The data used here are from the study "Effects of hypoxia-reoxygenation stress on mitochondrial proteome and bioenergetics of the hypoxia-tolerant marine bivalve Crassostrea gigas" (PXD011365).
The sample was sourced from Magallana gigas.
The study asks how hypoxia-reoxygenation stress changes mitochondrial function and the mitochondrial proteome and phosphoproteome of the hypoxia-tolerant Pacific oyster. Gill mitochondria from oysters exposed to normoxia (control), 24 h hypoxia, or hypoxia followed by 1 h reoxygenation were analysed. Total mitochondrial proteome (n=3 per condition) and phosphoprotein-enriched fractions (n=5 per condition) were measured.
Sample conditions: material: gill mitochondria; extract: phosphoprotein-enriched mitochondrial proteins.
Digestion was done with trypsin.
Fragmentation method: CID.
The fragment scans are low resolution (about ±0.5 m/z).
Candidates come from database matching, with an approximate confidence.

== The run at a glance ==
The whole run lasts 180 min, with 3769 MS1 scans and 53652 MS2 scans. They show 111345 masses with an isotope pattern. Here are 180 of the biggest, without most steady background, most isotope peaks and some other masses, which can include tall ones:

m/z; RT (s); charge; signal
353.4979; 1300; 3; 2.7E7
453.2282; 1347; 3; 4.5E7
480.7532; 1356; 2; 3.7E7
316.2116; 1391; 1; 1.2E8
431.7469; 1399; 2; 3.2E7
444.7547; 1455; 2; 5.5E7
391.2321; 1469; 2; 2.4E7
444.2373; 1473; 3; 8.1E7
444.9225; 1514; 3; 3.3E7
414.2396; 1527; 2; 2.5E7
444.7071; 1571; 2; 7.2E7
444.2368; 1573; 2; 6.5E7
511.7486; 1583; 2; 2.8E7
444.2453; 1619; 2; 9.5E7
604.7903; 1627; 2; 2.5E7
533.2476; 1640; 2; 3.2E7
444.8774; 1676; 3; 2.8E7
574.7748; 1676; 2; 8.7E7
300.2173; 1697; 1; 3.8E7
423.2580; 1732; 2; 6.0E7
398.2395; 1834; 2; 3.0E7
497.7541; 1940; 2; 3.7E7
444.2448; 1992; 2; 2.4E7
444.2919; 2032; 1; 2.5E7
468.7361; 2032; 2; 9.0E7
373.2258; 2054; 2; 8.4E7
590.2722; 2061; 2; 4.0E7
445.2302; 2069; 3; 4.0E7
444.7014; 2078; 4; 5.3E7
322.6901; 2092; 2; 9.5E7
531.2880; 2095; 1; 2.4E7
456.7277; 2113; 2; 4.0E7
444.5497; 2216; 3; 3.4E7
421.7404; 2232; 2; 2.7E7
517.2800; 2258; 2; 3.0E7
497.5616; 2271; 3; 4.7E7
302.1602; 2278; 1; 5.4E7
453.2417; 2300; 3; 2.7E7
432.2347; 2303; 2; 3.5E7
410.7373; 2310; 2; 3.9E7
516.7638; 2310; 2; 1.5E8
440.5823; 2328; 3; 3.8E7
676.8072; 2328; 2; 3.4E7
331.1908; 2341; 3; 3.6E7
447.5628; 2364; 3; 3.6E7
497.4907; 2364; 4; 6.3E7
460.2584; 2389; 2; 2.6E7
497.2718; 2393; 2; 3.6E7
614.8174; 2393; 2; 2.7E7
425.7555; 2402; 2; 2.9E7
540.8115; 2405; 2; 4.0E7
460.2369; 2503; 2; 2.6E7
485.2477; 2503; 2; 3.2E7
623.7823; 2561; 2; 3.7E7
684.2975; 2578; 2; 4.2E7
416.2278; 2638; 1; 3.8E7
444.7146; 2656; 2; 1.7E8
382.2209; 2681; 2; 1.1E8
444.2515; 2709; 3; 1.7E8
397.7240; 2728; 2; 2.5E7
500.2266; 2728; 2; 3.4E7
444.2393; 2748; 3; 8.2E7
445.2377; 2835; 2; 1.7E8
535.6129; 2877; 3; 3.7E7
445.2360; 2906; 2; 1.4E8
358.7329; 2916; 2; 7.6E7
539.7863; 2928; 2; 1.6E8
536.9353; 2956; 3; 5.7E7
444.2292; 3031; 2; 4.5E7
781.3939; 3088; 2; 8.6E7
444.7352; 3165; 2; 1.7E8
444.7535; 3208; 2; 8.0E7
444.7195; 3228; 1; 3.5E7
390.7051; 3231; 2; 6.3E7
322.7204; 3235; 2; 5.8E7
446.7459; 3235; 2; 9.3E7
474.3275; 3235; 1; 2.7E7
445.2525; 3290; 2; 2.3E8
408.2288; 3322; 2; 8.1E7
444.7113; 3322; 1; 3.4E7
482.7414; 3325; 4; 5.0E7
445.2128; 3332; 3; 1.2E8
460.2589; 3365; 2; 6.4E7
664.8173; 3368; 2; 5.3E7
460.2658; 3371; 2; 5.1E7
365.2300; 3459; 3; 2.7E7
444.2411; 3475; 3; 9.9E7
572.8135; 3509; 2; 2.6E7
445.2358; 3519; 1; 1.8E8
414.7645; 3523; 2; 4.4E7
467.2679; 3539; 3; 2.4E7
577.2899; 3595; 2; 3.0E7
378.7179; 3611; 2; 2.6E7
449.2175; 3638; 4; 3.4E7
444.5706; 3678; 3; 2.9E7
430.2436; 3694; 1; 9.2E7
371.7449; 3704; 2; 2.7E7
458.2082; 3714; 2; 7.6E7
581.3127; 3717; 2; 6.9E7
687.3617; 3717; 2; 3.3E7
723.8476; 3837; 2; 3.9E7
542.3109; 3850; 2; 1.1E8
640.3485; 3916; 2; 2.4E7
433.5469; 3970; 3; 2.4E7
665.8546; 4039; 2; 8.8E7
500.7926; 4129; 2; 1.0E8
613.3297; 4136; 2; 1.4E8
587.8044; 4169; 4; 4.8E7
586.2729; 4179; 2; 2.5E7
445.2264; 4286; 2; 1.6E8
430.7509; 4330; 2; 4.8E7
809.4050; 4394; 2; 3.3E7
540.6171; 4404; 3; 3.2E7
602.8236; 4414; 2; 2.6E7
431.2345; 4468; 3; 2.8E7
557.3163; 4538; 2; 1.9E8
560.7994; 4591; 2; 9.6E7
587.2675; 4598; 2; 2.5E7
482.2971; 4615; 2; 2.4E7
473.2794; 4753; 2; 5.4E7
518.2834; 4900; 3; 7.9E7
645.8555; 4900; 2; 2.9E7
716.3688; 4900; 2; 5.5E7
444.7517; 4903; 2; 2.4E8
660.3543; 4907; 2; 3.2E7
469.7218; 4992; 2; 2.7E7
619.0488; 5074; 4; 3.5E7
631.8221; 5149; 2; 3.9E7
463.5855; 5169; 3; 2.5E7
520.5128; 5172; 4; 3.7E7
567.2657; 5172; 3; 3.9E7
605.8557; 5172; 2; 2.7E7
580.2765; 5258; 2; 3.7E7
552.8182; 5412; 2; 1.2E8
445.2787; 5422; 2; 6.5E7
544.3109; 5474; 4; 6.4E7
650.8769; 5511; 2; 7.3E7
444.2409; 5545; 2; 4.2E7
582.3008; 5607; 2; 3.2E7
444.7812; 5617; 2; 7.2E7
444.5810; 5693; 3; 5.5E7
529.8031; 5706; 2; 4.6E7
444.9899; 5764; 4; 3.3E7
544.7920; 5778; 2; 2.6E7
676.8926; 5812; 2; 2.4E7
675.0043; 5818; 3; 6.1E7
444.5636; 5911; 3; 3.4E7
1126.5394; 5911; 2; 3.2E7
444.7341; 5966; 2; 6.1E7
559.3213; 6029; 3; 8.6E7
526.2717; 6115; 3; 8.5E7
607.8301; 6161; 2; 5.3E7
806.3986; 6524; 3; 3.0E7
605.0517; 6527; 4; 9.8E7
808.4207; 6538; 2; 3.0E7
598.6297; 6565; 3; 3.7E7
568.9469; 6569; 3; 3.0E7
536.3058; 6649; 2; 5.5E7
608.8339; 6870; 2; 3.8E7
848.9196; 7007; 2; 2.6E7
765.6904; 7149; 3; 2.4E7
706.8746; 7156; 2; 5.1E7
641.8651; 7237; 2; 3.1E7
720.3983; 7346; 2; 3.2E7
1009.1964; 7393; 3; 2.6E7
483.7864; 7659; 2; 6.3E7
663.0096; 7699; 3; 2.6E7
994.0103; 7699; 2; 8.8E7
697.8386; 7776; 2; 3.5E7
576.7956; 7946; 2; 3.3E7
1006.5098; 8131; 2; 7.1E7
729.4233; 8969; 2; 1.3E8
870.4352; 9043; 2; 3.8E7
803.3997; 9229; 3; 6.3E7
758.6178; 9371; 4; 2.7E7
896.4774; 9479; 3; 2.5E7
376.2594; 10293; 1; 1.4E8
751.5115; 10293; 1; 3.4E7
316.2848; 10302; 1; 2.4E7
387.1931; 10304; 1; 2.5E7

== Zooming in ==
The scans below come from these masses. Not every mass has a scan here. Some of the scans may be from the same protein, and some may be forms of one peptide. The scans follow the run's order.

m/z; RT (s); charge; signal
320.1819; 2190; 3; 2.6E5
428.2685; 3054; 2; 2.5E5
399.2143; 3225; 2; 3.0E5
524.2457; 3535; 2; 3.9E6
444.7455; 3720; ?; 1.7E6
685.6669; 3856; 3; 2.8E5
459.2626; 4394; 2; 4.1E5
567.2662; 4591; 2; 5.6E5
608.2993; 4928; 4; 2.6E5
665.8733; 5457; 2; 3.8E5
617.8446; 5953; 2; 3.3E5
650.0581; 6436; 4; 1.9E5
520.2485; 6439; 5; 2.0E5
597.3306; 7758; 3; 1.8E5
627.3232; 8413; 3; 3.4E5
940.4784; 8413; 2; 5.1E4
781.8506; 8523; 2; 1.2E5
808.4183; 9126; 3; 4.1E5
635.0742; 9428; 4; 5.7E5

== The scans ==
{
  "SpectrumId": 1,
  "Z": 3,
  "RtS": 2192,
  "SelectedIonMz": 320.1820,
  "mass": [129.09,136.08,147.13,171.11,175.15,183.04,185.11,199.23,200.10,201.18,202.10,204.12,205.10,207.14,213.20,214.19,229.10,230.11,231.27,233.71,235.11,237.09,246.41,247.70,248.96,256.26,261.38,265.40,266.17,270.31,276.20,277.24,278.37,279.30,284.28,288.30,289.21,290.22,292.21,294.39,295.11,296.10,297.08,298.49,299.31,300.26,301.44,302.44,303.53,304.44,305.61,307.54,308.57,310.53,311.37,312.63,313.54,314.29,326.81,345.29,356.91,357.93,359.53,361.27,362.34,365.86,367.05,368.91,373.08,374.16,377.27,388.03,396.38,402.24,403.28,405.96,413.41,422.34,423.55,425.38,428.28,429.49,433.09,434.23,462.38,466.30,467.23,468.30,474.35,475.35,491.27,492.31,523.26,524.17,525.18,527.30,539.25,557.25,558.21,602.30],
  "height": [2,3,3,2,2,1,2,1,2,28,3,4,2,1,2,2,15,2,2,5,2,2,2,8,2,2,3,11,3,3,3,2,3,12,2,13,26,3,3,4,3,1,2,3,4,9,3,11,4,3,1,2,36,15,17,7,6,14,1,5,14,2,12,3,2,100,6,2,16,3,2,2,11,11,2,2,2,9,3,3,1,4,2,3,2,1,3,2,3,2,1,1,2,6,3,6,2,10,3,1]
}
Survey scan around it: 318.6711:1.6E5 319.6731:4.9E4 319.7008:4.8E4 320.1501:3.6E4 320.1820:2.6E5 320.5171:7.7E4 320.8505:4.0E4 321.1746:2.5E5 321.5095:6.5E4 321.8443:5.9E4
Proposed peptide: DLKAEINR
Confidence in the match: probable
From: Caffeoyl-CoA O-methyltransferase (A0A8W8I2W8, Magallana gigas)
Peak identities:
- 201.18: a2
- 229.10: b2
- 279.30: b5 2+
- 289.21: y2
- 314.29: precursor-H2O 3+
- 365.86: y6 2+
- 402.24: y3
- 403.28: y3 13C
- 422.34: y7 2+
- 557.25: b5
- 558.21: b5 13C

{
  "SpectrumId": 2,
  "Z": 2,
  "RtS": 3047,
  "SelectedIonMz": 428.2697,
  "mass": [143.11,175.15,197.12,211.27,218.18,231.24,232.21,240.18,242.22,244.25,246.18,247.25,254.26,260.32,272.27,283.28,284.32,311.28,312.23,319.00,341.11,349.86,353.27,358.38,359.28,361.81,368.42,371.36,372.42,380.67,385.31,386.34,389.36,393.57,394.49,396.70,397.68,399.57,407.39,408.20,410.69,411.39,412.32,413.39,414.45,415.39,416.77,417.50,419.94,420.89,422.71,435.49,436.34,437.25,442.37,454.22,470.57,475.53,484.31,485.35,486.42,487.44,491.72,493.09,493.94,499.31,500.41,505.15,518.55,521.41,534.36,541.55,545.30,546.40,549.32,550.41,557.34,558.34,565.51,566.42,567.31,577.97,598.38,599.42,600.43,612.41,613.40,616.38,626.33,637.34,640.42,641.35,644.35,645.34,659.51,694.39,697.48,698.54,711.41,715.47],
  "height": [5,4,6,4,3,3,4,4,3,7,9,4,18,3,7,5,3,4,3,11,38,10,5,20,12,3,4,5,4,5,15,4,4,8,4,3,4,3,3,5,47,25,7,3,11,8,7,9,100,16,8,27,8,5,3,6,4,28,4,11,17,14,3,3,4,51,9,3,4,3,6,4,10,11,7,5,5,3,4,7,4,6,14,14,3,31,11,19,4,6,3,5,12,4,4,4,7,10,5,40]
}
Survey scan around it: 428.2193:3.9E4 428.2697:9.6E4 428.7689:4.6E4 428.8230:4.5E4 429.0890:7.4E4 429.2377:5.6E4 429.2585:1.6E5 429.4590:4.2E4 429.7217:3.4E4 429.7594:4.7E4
Proposed peptide: no peptide assigned

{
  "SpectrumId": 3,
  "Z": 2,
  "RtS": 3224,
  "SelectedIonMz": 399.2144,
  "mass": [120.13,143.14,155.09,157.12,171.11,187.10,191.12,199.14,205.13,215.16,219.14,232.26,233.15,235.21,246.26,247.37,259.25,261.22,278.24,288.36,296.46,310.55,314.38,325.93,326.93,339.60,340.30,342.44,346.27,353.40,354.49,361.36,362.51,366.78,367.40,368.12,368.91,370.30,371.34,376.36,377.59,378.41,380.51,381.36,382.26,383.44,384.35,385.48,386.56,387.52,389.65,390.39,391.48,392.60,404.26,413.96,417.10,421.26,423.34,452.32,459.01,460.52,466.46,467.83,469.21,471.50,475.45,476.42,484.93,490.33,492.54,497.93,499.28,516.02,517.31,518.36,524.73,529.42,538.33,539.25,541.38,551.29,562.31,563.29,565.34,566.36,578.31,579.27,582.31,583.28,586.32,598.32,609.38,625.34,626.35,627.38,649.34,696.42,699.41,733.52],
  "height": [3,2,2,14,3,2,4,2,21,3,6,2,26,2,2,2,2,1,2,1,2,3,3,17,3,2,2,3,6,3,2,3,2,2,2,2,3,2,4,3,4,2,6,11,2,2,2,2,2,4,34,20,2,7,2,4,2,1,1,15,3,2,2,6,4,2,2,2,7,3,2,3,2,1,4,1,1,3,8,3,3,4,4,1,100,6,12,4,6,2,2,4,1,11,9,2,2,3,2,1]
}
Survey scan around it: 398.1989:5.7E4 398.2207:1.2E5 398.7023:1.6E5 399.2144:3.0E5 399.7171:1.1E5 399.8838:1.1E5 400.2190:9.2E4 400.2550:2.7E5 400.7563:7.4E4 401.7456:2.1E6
Proposed peptide: TMLASFK
Confidence in the match: probable
From: Calpain-A (CGI_10026186, K1Q056, Magallana gigas)
Peak identities:
- 120.13: F immonium
- 205.13: a2
- 215.16: b2-H2O
- 233.15: b2
- 346.27: b3
- 381.36: y3
- 382.26: y3 13C
- 390.39: precursor-H2O 2+
- 452.32: y4
- 565.34: y5
- 566.36: y5 13C
- 696.42: y6

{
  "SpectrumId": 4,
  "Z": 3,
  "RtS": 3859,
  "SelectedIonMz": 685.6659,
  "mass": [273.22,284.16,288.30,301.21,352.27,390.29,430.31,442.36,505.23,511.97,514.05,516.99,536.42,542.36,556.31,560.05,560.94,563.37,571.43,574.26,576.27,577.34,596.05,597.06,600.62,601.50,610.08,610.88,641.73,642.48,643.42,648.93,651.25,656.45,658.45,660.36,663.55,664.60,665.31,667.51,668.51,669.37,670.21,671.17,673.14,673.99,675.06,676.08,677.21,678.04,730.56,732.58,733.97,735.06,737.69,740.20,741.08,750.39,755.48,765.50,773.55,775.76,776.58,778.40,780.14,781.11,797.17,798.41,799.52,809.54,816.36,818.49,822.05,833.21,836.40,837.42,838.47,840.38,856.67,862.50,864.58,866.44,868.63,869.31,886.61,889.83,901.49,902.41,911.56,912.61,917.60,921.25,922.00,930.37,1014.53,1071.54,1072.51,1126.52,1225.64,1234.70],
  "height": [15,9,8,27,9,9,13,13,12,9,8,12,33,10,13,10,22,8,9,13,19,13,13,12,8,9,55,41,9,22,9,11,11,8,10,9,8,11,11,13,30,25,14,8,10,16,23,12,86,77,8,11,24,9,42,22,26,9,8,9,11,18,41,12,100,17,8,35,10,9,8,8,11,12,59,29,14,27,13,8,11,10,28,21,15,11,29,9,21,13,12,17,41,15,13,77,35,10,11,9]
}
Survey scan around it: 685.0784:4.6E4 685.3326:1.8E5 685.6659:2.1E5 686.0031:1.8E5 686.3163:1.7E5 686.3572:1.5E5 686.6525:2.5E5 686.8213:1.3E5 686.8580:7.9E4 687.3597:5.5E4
Proposed peptide: RPHEIC[+57.0215]DN[+0.9840]PVFIADGASR
Confidence in the match: outside chance
Next best: RPHEIC[+57.0215]DNPVFIADGASR via the M+1 peak, outside chance
A deamidated peptide is hard to tell from a heavier isotope of the unmodified one.
From: Calpain-A (CGI_10026186, K1Q056, Magallana gigas), if the peptide is right
Peak identities under the best match:
- 390.29: y4
- 505.23: y5
- 516.99: y10 2+
- 560.94: b9 2+
- 574.26: y11 2+
- 576.27: y6
- 610.08: b10 2+
- 833.21: y15 2+ or b14 2+
- 836.40: y8
- 837.42: y8 13C
- 901.49: y16 2+

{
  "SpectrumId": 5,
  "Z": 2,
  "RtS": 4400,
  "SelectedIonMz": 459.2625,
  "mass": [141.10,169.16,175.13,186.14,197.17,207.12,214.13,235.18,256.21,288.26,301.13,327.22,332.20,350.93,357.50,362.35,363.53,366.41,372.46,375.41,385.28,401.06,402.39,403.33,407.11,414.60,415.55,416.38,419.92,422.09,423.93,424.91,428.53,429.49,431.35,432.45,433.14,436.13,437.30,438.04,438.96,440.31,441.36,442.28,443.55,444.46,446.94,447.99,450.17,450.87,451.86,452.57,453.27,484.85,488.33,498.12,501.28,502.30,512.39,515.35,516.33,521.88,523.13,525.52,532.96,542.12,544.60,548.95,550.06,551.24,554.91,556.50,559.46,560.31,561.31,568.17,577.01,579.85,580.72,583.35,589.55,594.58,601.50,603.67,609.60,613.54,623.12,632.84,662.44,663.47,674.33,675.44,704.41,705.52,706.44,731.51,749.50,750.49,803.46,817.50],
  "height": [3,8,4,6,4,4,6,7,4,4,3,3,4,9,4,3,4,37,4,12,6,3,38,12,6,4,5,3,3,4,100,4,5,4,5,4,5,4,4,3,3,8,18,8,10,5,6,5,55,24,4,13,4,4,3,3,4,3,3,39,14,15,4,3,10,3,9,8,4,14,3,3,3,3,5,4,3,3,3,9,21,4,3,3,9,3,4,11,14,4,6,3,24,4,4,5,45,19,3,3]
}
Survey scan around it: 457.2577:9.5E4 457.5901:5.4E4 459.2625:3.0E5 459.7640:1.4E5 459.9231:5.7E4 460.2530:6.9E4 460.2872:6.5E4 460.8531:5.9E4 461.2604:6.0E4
Proposed peptide: APSFINLR
Confidence in the match: secure
From: Calpain-A (CGI_10026186, K1Q056, Magallana gigas)
Peak identities:
- 169.16: b2
- 175.13: y1
- 256.21: b3
- 288.26: y2
- 366.41: y6-H2O 2+
- 375.41: y6 2+
- 402.39: y3
- 423.93: y7 2+
- 450.17: precursor-H2O 2+
- 515.35: y4
- 662.44: y5
- 663.47: y5 13C
- 731.51: y6-H2O
- 749.50: y6
- 750.49: y6 13C

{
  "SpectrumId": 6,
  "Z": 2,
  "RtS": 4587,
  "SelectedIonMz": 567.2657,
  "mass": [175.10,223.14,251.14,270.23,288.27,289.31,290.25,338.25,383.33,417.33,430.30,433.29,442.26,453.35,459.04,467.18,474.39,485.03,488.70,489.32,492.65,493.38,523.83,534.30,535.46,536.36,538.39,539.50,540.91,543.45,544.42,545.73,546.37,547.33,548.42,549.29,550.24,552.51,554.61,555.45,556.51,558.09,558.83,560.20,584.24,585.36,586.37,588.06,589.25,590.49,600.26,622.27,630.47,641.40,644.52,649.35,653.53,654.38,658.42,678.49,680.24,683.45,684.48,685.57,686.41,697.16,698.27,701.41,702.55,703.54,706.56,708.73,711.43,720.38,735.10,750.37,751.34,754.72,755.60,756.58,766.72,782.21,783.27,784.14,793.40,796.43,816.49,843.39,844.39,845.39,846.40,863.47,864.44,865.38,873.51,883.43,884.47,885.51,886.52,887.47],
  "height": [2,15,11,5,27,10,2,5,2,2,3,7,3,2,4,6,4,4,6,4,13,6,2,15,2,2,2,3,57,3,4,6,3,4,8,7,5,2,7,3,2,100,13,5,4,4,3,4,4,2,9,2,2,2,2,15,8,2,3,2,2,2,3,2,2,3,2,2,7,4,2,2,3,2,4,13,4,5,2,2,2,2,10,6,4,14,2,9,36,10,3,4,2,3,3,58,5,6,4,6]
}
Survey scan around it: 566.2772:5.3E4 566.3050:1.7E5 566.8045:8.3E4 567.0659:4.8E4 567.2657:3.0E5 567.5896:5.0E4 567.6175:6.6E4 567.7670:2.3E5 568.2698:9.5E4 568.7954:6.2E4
Proposed peptide: SYSFDPVYR
Confidence in the match: secure
From: Caffeoyl-CoA O-methyltransferase (A0A8W8I2W8, Magallana gigas)
Peak identities:
- 175.10: y1
- 223.14: a2
- 251.14: b2
- 467.18: b4-H2O
- 534.30: y4
- 535.46: y4 13C
- 558.09: precursor-H2O 2+
- 600.26: b5
- 649.35: y5
- 796.43: y6
- 883.43: y7
- 884.47: y7 13C

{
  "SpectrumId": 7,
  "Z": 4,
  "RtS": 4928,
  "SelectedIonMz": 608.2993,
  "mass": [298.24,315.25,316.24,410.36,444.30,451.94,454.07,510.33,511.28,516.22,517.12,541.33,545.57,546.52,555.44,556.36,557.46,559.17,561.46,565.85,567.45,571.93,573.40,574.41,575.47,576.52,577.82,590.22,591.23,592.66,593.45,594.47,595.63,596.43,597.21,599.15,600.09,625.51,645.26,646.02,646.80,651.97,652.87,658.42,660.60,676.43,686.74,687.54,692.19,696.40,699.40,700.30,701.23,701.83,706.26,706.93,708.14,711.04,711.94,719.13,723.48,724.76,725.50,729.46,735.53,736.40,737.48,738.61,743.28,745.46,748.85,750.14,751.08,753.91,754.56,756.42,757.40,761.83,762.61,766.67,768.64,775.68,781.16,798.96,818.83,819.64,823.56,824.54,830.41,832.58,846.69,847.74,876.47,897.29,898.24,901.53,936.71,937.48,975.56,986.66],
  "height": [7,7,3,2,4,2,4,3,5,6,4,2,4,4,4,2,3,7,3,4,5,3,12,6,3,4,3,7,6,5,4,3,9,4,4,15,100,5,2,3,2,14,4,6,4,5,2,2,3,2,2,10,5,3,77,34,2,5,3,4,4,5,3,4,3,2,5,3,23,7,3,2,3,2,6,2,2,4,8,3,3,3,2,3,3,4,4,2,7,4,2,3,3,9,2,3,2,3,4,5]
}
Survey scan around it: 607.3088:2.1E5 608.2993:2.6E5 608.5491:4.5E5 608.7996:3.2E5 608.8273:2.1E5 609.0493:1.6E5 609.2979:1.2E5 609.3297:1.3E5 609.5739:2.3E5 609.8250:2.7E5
Proposed peptide: WQYC[+57.0215]EDQTTKPSPALDHLIK
Confidence in the match: secure
From: Caffeoyl-CoA O-methyltransferase (A0A8W8I2W8, Magallana gigas)
Peak identities:
- 510.33: y4
- 706.26: y18 3+
- 897.29: y16 2+

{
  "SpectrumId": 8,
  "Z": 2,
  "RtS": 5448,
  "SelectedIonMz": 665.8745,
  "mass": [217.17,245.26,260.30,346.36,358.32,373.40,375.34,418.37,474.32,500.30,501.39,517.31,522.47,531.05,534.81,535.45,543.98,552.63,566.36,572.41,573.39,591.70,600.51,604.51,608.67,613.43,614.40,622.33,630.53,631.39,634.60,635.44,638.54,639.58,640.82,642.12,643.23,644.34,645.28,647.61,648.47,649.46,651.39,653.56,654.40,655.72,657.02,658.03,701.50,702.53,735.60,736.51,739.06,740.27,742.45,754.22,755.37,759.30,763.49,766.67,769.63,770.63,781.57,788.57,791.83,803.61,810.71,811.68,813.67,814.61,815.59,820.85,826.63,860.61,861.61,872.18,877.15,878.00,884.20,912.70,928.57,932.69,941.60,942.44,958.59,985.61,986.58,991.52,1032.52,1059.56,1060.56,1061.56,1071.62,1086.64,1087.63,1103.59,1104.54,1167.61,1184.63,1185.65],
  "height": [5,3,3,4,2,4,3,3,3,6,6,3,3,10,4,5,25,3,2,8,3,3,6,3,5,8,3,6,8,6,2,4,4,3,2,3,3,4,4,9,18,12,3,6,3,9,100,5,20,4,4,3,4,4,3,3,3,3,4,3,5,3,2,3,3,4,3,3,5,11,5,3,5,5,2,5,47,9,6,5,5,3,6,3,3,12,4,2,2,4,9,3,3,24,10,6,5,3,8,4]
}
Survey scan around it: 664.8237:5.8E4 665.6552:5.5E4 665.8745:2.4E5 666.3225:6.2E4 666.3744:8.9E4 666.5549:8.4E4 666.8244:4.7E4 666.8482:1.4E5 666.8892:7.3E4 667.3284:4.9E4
Proposed peptide: MLTGNLEAQLIK
Confidence in the match: secure
From: a variant or close relative of Caffeoyl-CoA O-methyltransferase (A0A8W8I2W8, Magallana gigas)
Peak identities:
- 217.17: a2
- 245.26: b2
- 260.30: y2
- 373.40: y3
- 375.34: a4
- 500.30: b5-NH3
- 501.39: y4
- 517.31: b5
- 543.98: y10 2+
- 572.41: y5
- 573.39: y5 13C
- 613.43: b6-NH3
- 614.40: b6-NH3 13C
- 657.02: precursor-H2O 2+
- 701.50: y6
- 702.53: y6 13C
- 742.45: b7-NH3
- 814.61: y7
- 815.59: y7 13C
- 928.57: y8
- 958.59: b9
- 985.61: y9
- 986.58: y9 13C
- 1071.62: b10
- 1086.64: y10
- 1087.63: y10 13C
- 1167.61: b11-NH3
- 1184.63: b11
- 1185.65: b11 13C

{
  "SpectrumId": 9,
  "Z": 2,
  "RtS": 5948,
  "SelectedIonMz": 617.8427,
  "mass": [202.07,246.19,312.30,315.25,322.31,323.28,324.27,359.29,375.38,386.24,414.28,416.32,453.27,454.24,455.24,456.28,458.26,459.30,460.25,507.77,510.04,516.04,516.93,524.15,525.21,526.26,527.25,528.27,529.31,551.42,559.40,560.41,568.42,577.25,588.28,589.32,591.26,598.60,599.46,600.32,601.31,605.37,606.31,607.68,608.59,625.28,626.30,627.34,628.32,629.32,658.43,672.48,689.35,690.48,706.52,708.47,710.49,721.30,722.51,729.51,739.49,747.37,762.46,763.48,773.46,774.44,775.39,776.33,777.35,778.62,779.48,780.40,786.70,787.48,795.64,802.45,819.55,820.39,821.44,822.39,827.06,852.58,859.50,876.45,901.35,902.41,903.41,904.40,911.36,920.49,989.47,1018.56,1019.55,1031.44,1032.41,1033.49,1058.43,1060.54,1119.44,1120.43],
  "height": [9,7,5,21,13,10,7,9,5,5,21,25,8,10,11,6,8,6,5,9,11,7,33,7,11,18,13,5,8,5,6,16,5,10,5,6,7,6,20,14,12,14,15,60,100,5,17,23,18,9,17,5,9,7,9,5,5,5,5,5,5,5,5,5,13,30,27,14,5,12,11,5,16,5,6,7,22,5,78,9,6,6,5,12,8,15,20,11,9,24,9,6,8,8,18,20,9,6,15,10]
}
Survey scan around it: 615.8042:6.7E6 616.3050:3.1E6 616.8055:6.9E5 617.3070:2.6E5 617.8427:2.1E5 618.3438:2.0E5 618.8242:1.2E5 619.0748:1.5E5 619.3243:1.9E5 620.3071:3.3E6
Proposed peptide: SNLVYELGIAR
Confidence in the match: secure
From: Tripartite motif-containing protein 45 (A0A8W8MCK9, Magallana gigas)
Peak identities:
- 202.07: b2
- 246.19: y2
- 315.25: b3
- 359.29: y3
- 386.24: a4
- 414.28: b4
- 416.32: y4
- 529.31: y5
- 559.40: b5-H2O
- 577.25: b5
- 608.59: precursor-H2O 2+
- 658.43: y6
- 689.35: b6-NH3
- 706.52: b6
- 802.45: b7-NH3
- 819.55: b7
- 820.39: b7 13C
- 821.44: y7
- 822.39: y7 13C
- 859.50: b8-NH3
- 876.45: b8
- 920.49: y8
- 989.47: b9
- 1033.49: y9
- 1060.54: b10

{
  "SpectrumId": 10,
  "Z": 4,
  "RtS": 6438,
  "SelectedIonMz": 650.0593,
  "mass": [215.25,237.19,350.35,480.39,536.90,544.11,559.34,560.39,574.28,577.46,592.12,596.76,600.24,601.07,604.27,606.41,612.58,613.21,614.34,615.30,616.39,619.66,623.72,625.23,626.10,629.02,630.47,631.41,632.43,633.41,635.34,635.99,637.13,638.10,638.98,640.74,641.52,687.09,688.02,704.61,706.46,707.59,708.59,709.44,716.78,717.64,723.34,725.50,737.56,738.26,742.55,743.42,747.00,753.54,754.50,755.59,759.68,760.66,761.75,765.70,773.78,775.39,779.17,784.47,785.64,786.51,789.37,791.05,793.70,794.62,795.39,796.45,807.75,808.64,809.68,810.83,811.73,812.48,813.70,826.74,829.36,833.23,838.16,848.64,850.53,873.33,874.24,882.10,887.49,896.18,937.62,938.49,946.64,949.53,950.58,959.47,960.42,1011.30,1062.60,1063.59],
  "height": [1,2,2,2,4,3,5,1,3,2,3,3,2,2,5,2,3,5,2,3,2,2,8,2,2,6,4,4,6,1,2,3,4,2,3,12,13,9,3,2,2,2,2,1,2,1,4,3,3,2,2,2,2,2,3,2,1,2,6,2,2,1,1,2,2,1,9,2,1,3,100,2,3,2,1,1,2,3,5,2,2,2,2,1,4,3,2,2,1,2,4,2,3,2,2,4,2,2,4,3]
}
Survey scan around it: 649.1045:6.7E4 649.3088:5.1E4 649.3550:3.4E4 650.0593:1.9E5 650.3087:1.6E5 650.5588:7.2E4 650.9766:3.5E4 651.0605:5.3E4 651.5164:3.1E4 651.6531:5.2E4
Proposed peptide: TLTDQFFDKEPHEMATFGFHAK
Confidence in the match: probable
From: Tripartite motif-containing protein 45 (A0A8W8MCK9, Magallana gigas)
Peak identities:
- 687.09: y12 2+
- 789.37: y7-H2O or y20-H2O 3+

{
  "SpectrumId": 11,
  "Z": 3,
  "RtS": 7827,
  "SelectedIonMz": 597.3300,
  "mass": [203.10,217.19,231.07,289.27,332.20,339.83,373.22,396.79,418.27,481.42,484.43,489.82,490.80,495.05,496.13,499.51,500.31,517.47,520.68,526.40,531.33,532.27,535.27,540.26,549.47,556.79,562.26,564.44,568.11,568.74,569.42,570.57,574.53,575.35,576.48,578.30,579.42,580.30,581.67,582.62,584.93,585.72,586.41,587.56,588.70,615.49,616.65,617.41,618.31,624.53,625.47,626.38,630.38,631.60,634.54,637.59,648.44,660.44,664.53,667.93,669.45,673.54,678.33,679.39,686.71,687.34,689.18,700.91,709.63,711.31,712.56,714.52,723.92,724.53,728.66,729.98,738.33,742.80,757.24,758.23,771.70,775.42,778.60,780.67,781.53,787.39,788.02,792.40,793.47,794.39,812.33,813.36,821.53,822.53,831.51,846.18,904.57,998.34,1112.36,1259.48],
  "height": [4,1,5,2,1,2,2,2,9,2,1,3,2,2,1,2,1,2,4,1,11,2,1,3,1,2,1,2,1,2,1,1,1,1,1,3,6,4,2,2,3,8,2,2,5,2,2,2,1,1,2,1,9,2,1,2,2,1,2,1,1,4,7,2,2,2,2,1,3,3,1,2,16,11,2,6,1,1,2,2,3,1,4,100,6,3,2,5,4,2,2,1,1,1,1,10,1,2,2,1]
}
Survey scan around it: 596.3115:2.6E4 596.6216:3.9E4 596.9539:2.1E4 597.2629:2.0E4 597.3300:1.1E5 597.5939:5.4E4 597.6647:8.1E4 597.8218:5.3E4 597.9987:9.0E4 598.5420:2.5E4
Proposed peptide: ESDKAVAPTVNLFGLTK
Confidence in the match: probable
From: Mab-21-like HhH/H2TH-like domain-containing protein (A0A8W8LID8, Magallana gigas)
Peak identities:
- 418.27: y4
- 531.33: b5
- 532.27: b5 13C
- 630.38: b6 or y12 2+
- 729.98: y14 2+
- 787.39: y15 2+
- 792.40: y7

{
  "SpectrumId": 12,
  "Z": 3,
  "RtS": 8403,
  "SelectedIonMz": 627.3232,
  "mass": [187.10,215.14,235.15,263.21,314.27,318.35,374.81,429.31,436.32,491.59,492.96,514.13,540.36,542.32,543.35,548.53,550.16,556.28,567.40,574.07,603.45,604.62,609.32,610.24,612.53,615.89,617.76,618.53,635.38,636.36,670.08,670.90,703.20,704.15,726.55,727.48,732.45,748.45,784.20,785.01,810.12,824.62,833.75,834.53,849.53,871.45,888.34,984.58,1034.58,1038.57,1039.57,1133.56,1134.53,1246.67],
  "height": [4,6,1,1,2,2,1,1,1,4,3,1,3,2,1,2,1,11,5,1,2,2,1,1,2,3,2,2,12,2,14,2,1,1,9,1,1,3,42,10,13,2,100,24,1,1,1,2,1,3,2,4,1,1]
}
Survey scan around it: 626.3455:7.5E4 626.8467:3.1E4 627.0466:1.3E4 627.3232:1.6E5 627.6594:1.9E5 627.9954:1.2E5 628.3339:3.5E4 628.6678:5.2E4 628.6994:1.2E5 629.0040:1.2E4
Proposed peptide: DVVDLDEIHQIELWR
Confidence in the match: secure
From: Allene oxide synthase-lipoxygenase protein (CGI_10011553, K1PVF1, Magallana gigas)
Peak identities:
- 187.10: a2
- 215.14: b2
- 491.59: y7 2+
- 542.32: b5
- 543.35: b5 13C
- 556.28: y13 3+
- 603.45: y4
- 670.08: y10 2+
- 726.55: y11 2+
- 784.20: y12 2+
- 833.75: y13 2+

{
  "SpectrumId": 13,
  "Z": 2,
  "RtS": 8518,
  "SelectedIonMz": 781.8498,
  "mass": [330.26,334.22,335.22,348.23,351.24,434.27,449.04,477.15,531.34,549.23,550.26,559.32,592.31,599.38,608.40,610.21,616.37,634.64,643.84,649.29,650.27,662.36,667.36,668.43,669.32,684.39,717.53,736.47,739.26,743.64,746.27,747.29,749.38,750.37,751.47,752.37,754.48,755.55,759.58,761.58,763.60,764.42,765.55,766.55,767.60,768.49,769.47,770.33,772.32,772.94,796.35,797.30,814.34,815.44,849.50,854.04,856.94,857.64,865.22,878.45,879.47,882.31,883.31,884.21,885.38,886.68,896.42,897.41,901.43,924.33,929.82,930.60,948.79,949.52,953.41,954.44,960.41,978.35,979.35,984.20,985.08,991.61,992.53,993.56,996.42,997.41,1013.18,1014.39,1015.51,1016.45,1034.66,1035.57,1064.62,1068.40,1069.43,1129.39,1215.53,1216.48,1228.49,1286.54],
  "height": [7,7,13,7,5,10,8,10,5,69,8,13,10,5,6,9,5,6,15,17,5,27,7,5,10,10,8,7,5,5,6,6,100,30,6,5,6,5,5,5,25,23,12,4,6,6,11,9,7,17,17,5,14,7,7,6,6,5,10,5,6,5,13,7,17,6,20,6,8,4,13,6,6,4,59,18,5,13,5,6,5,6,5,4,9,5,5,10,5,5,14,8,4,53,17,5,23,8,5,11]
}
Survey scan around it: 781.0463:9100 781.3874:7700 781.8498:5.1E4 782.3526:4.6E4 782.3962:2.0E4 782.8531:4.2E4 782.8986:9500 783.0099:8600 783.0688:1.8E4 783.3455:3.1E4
Proposed peptide: EFAFDGFSIDVC[+57.0215]R
Confidence in the match: secure
From: Calpain-A (CGI_10026186, K1Q056, Magallana gigas)
Peak identities:
- 335.22: y2
- 348.23: b3
- 434.27: y3
- 477.15: b4-H2O
- 549.23: y4
- 550.26: y4 13C
- 592.31: b5-H2O
- 610.21: b5
- 643.84: y11 2+
- 649.29: b6-H2O
- 650.27: b6-H2O 13C
- 662.36: y5
- 667.36: b6
- 749.38: y6
- 750.37: y6 13C
- 772.94: precursor-H2O 2+
- 796.35: b7-H2O
- 797.30: b7-H2O 13C
- 814.34: b7
- 815.44: b7 13C
- 878.45: y7-H2O
- 879.47: y7-NH3
- 883.31: b8-H2O
- 884.21: b8-H2O 13C
- 896.42: y7
- 897.41: y7 13C
- 901.43: b8
- 953.41: y8
- 954.44: y8 13C
- 996.42: b9-H2O
- 997.41: b9-H2O 13C
- 1014.39: b9
- 1015.51: b9 13C
- 1068.40: y9
- 1069.43: y9 13C
- 1129.39: b10
- 1215.53: y10
- 1216.48: y10 13C
- 1228.49: b11
- 1286.54: y11

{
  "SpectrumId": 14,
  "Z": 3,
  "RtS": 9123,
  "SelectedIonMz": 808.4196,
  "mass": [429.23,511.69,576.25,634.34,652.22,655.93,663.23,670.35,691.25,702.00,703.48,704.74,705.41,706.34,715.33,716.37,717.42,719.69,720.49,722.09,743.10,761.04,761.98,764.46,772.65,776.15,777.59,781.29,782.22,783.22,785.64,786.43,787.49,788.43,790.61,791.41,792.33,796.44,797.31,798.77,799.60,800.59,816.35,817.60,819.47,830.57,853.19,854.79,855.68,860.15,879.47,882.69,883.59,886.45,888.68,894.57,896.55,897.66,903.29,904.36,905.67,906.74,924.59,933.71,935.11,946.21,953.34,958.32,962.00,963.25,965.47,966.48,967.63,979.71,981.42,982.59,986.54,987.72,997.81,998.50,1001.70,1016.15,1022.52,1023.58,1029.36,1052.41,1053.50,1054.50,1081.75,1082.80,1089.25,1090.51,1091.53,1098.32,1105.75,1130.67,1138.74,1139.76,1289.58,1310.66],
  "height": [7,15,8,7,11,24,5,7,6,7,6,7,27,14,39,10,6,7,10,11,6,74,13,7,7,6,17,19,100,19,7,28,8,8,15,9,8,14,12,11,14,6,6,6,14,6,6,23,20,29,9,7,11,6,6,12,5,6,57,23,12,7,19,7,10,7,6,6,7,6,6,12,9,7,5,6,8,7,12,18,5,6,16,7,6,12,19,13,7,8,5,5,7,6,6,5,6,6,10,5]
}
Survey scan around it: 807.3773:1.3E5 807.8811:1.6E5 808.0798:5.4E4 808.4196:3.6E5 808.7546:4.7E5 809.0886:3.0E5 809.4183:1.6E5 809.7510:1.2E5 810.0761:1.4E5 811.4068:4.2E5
Proposed peptide: [+42.0106]-AEGEFEVVPIPQVSLAPDQLSR
Confidence in the match: probable
From: Tripartite motif-containing protein 45 (A0A8W8MCK9, Magallana gigas)
Peak identities:
- 429.23: b4
- 576.25: b5
- 655.93: y12 2+
- 705.41: b6
- 706.34: b6 13C
- 715.33: y6
- 716.37: y6 13C
- 761.04: y14 2+
- 786.43: y7
- 787.49: y7 13C
- 819.47: b15 2+
- 854.79: b16 2+
- 860.15: y16 2+
- 894.57: b17-H2O 2+
- 903.29: b8 or b17 2+
- 924.59: y17 2+
- 986.54: y9
- 998.50: y18 2+
- 1310.66: y12

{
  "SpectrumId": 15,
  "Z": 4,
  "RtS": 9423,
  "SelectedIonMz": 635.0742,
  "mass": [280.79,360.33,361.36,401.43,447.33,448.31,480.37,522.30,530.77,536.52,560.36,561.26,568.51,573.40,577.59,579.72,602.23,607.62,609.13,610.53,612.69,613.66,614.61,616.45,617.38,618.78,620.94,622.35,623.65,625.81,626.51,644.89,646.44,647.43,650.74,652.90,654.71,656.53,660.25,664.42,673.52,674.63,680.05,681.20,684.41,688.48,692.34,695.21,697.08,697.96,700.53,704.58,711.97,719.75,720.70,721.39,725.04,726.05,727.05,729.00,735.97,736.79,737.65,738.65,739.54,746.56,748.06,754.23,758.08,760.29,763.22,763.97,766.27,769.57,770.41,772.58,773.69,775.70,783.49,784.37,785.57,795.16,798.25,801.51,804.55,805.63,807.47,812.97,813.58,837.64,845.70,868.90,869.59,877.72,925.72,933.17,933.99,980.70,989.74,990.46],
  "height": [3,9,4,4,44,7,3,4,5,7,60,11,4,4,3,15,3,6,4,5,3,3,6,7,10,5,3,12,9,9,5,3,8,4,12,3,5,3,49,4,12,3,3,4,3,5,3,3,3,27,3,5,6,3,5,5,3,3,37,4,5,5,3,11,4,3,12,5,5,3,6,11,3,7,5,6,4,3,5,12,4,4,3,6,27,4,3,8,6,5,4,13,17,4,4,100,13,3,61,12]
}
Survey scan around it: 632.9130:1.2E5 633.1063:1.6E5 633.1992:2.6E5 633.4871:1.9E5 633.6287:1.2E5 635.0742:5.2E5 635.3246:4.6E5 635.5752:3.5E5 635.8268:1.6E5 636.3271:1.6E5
Proposed peptide: KSVEDEIDKTFDSLEQIISQGR
Confidence in the match: secure
From: Tripartite motif-containing protein 45 (A0A8W8MCK9, Magallana gigas)
Peak identities:
- 360.33: y3
- 447.33: y4
- 448.31: y4 13C
- 560.36: y5
- 561.26: y5 13C
- 579.72: y15 3+ or b15 3+
- 623.65: y11 2+
- 660.25: b17 3+
- 673.52: y6
- 674.63: y6 13C
- 697.96: b18 3+
- 727.05: b19 3+
- 804.55: b14 2+
- 868.90: y15 2+ or b15 2+
- 933.17: b16 2+
- 989.74: b17 2+
- 990.46: y17 2+

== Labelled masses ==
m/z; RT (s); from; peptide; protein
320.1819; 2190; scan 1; DLKAEINR; Caffeoyl-CoA O-methyltransferase (A0A8W8I2W8)
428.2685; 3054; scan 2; unlabelled; -
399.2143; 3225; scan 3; TMLASFK; Calpain-A (K1Q056)
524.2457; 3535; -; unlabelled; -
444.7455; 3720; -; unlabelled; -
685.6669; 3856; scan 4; RPHEIC[+57.0215]DN[+0.9840]PVFIADGASR (only a guess); Calpain-A (K1Q056), if the peptide is right
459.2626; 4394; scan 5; APSFINLR; Calpain-A (K1Q056)
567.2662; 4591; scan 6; SYSFDPVYR; Caffeoyl-CoA O-methyltransferase (A0A8W8I2W8)
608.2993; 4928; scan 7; WQYC[+57.0215]EDQTTKPSPALDHLIK; Caffeoyl-CoA O-methyltransferase (A0A8W8I2W8)
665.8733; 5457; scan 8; MLTGNLEAQLIK; a variant or close relative of Caffeoyl-CoA O-methyltransferase (A0A8W8I2W8)
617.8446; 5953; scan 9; SNLVYELGIAR; Tripartite motif-containing protein 45 (A0A8W8MCK9)
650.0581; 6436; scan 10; TLTDQFFDKEPHEMATFGFHAK; Tripartite motif-containing protein 45 (A0A8W8MCK9)
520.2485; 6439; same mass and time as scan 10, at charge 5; TLTDQFFDKEPHEMATFGFHAK; Tripartite motif-containing protein 45 (A0A8W8MCK9)
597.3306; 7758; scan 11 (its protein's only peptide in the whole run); ESDKAVAPTVNLFGLTK; Mab-21-like HhH/H2TH-like domain-containing protein (A0A8W8LID8) (rests on one peptide)
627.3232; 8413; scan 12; DVVDLDEIHQIELWR; Allene oxide synthase-lipoxygenase protein (K1PVF1)
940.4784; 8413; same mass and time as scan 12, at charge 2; DVVDLDEIHQIELWR; Allene oxide synthase-lipoxygenase protein (K1PVF1)
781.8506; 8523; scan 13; EFAFDGFSIDVC[+57.0215]R; Calpain-A (K1Q056)
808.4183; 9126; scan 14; [+42.0106]-AEGEFEVVPIPQVSLAPDQLSR; Tripartite motif-containing protein 45 (A0A8W8MCK9)
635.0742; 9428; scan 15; KSVEDEIDKTFDSLEQIISQGR; Tripartite motif-containing protein 45 (A0A8W8MCK9)

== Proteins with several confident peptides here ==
- Scans 1, 6, 7 and 8: 4 peptides of Caffeoyl-CoA O-methyltransferase (A0A8W8I2W8, Magallana gigas) or of its close relatives.
- Scans 3, 5 and 13: 3 peptides of Calpain-A (CGI_10026186, K1Q056, Magallana gigas). These scans cover residues 614-621, 880-892 and 985-991 of its 1011 residues. Scan 4 may belong here too.
- Scans 9, 10, 14 and 15: 4 peptides of Tripartite motif-containing protein 45 (A0A8W8MCK9, Magallana gigas). These scans cover residues 6-27, 255-276, 340-361 and 601-611 of its 725 residues.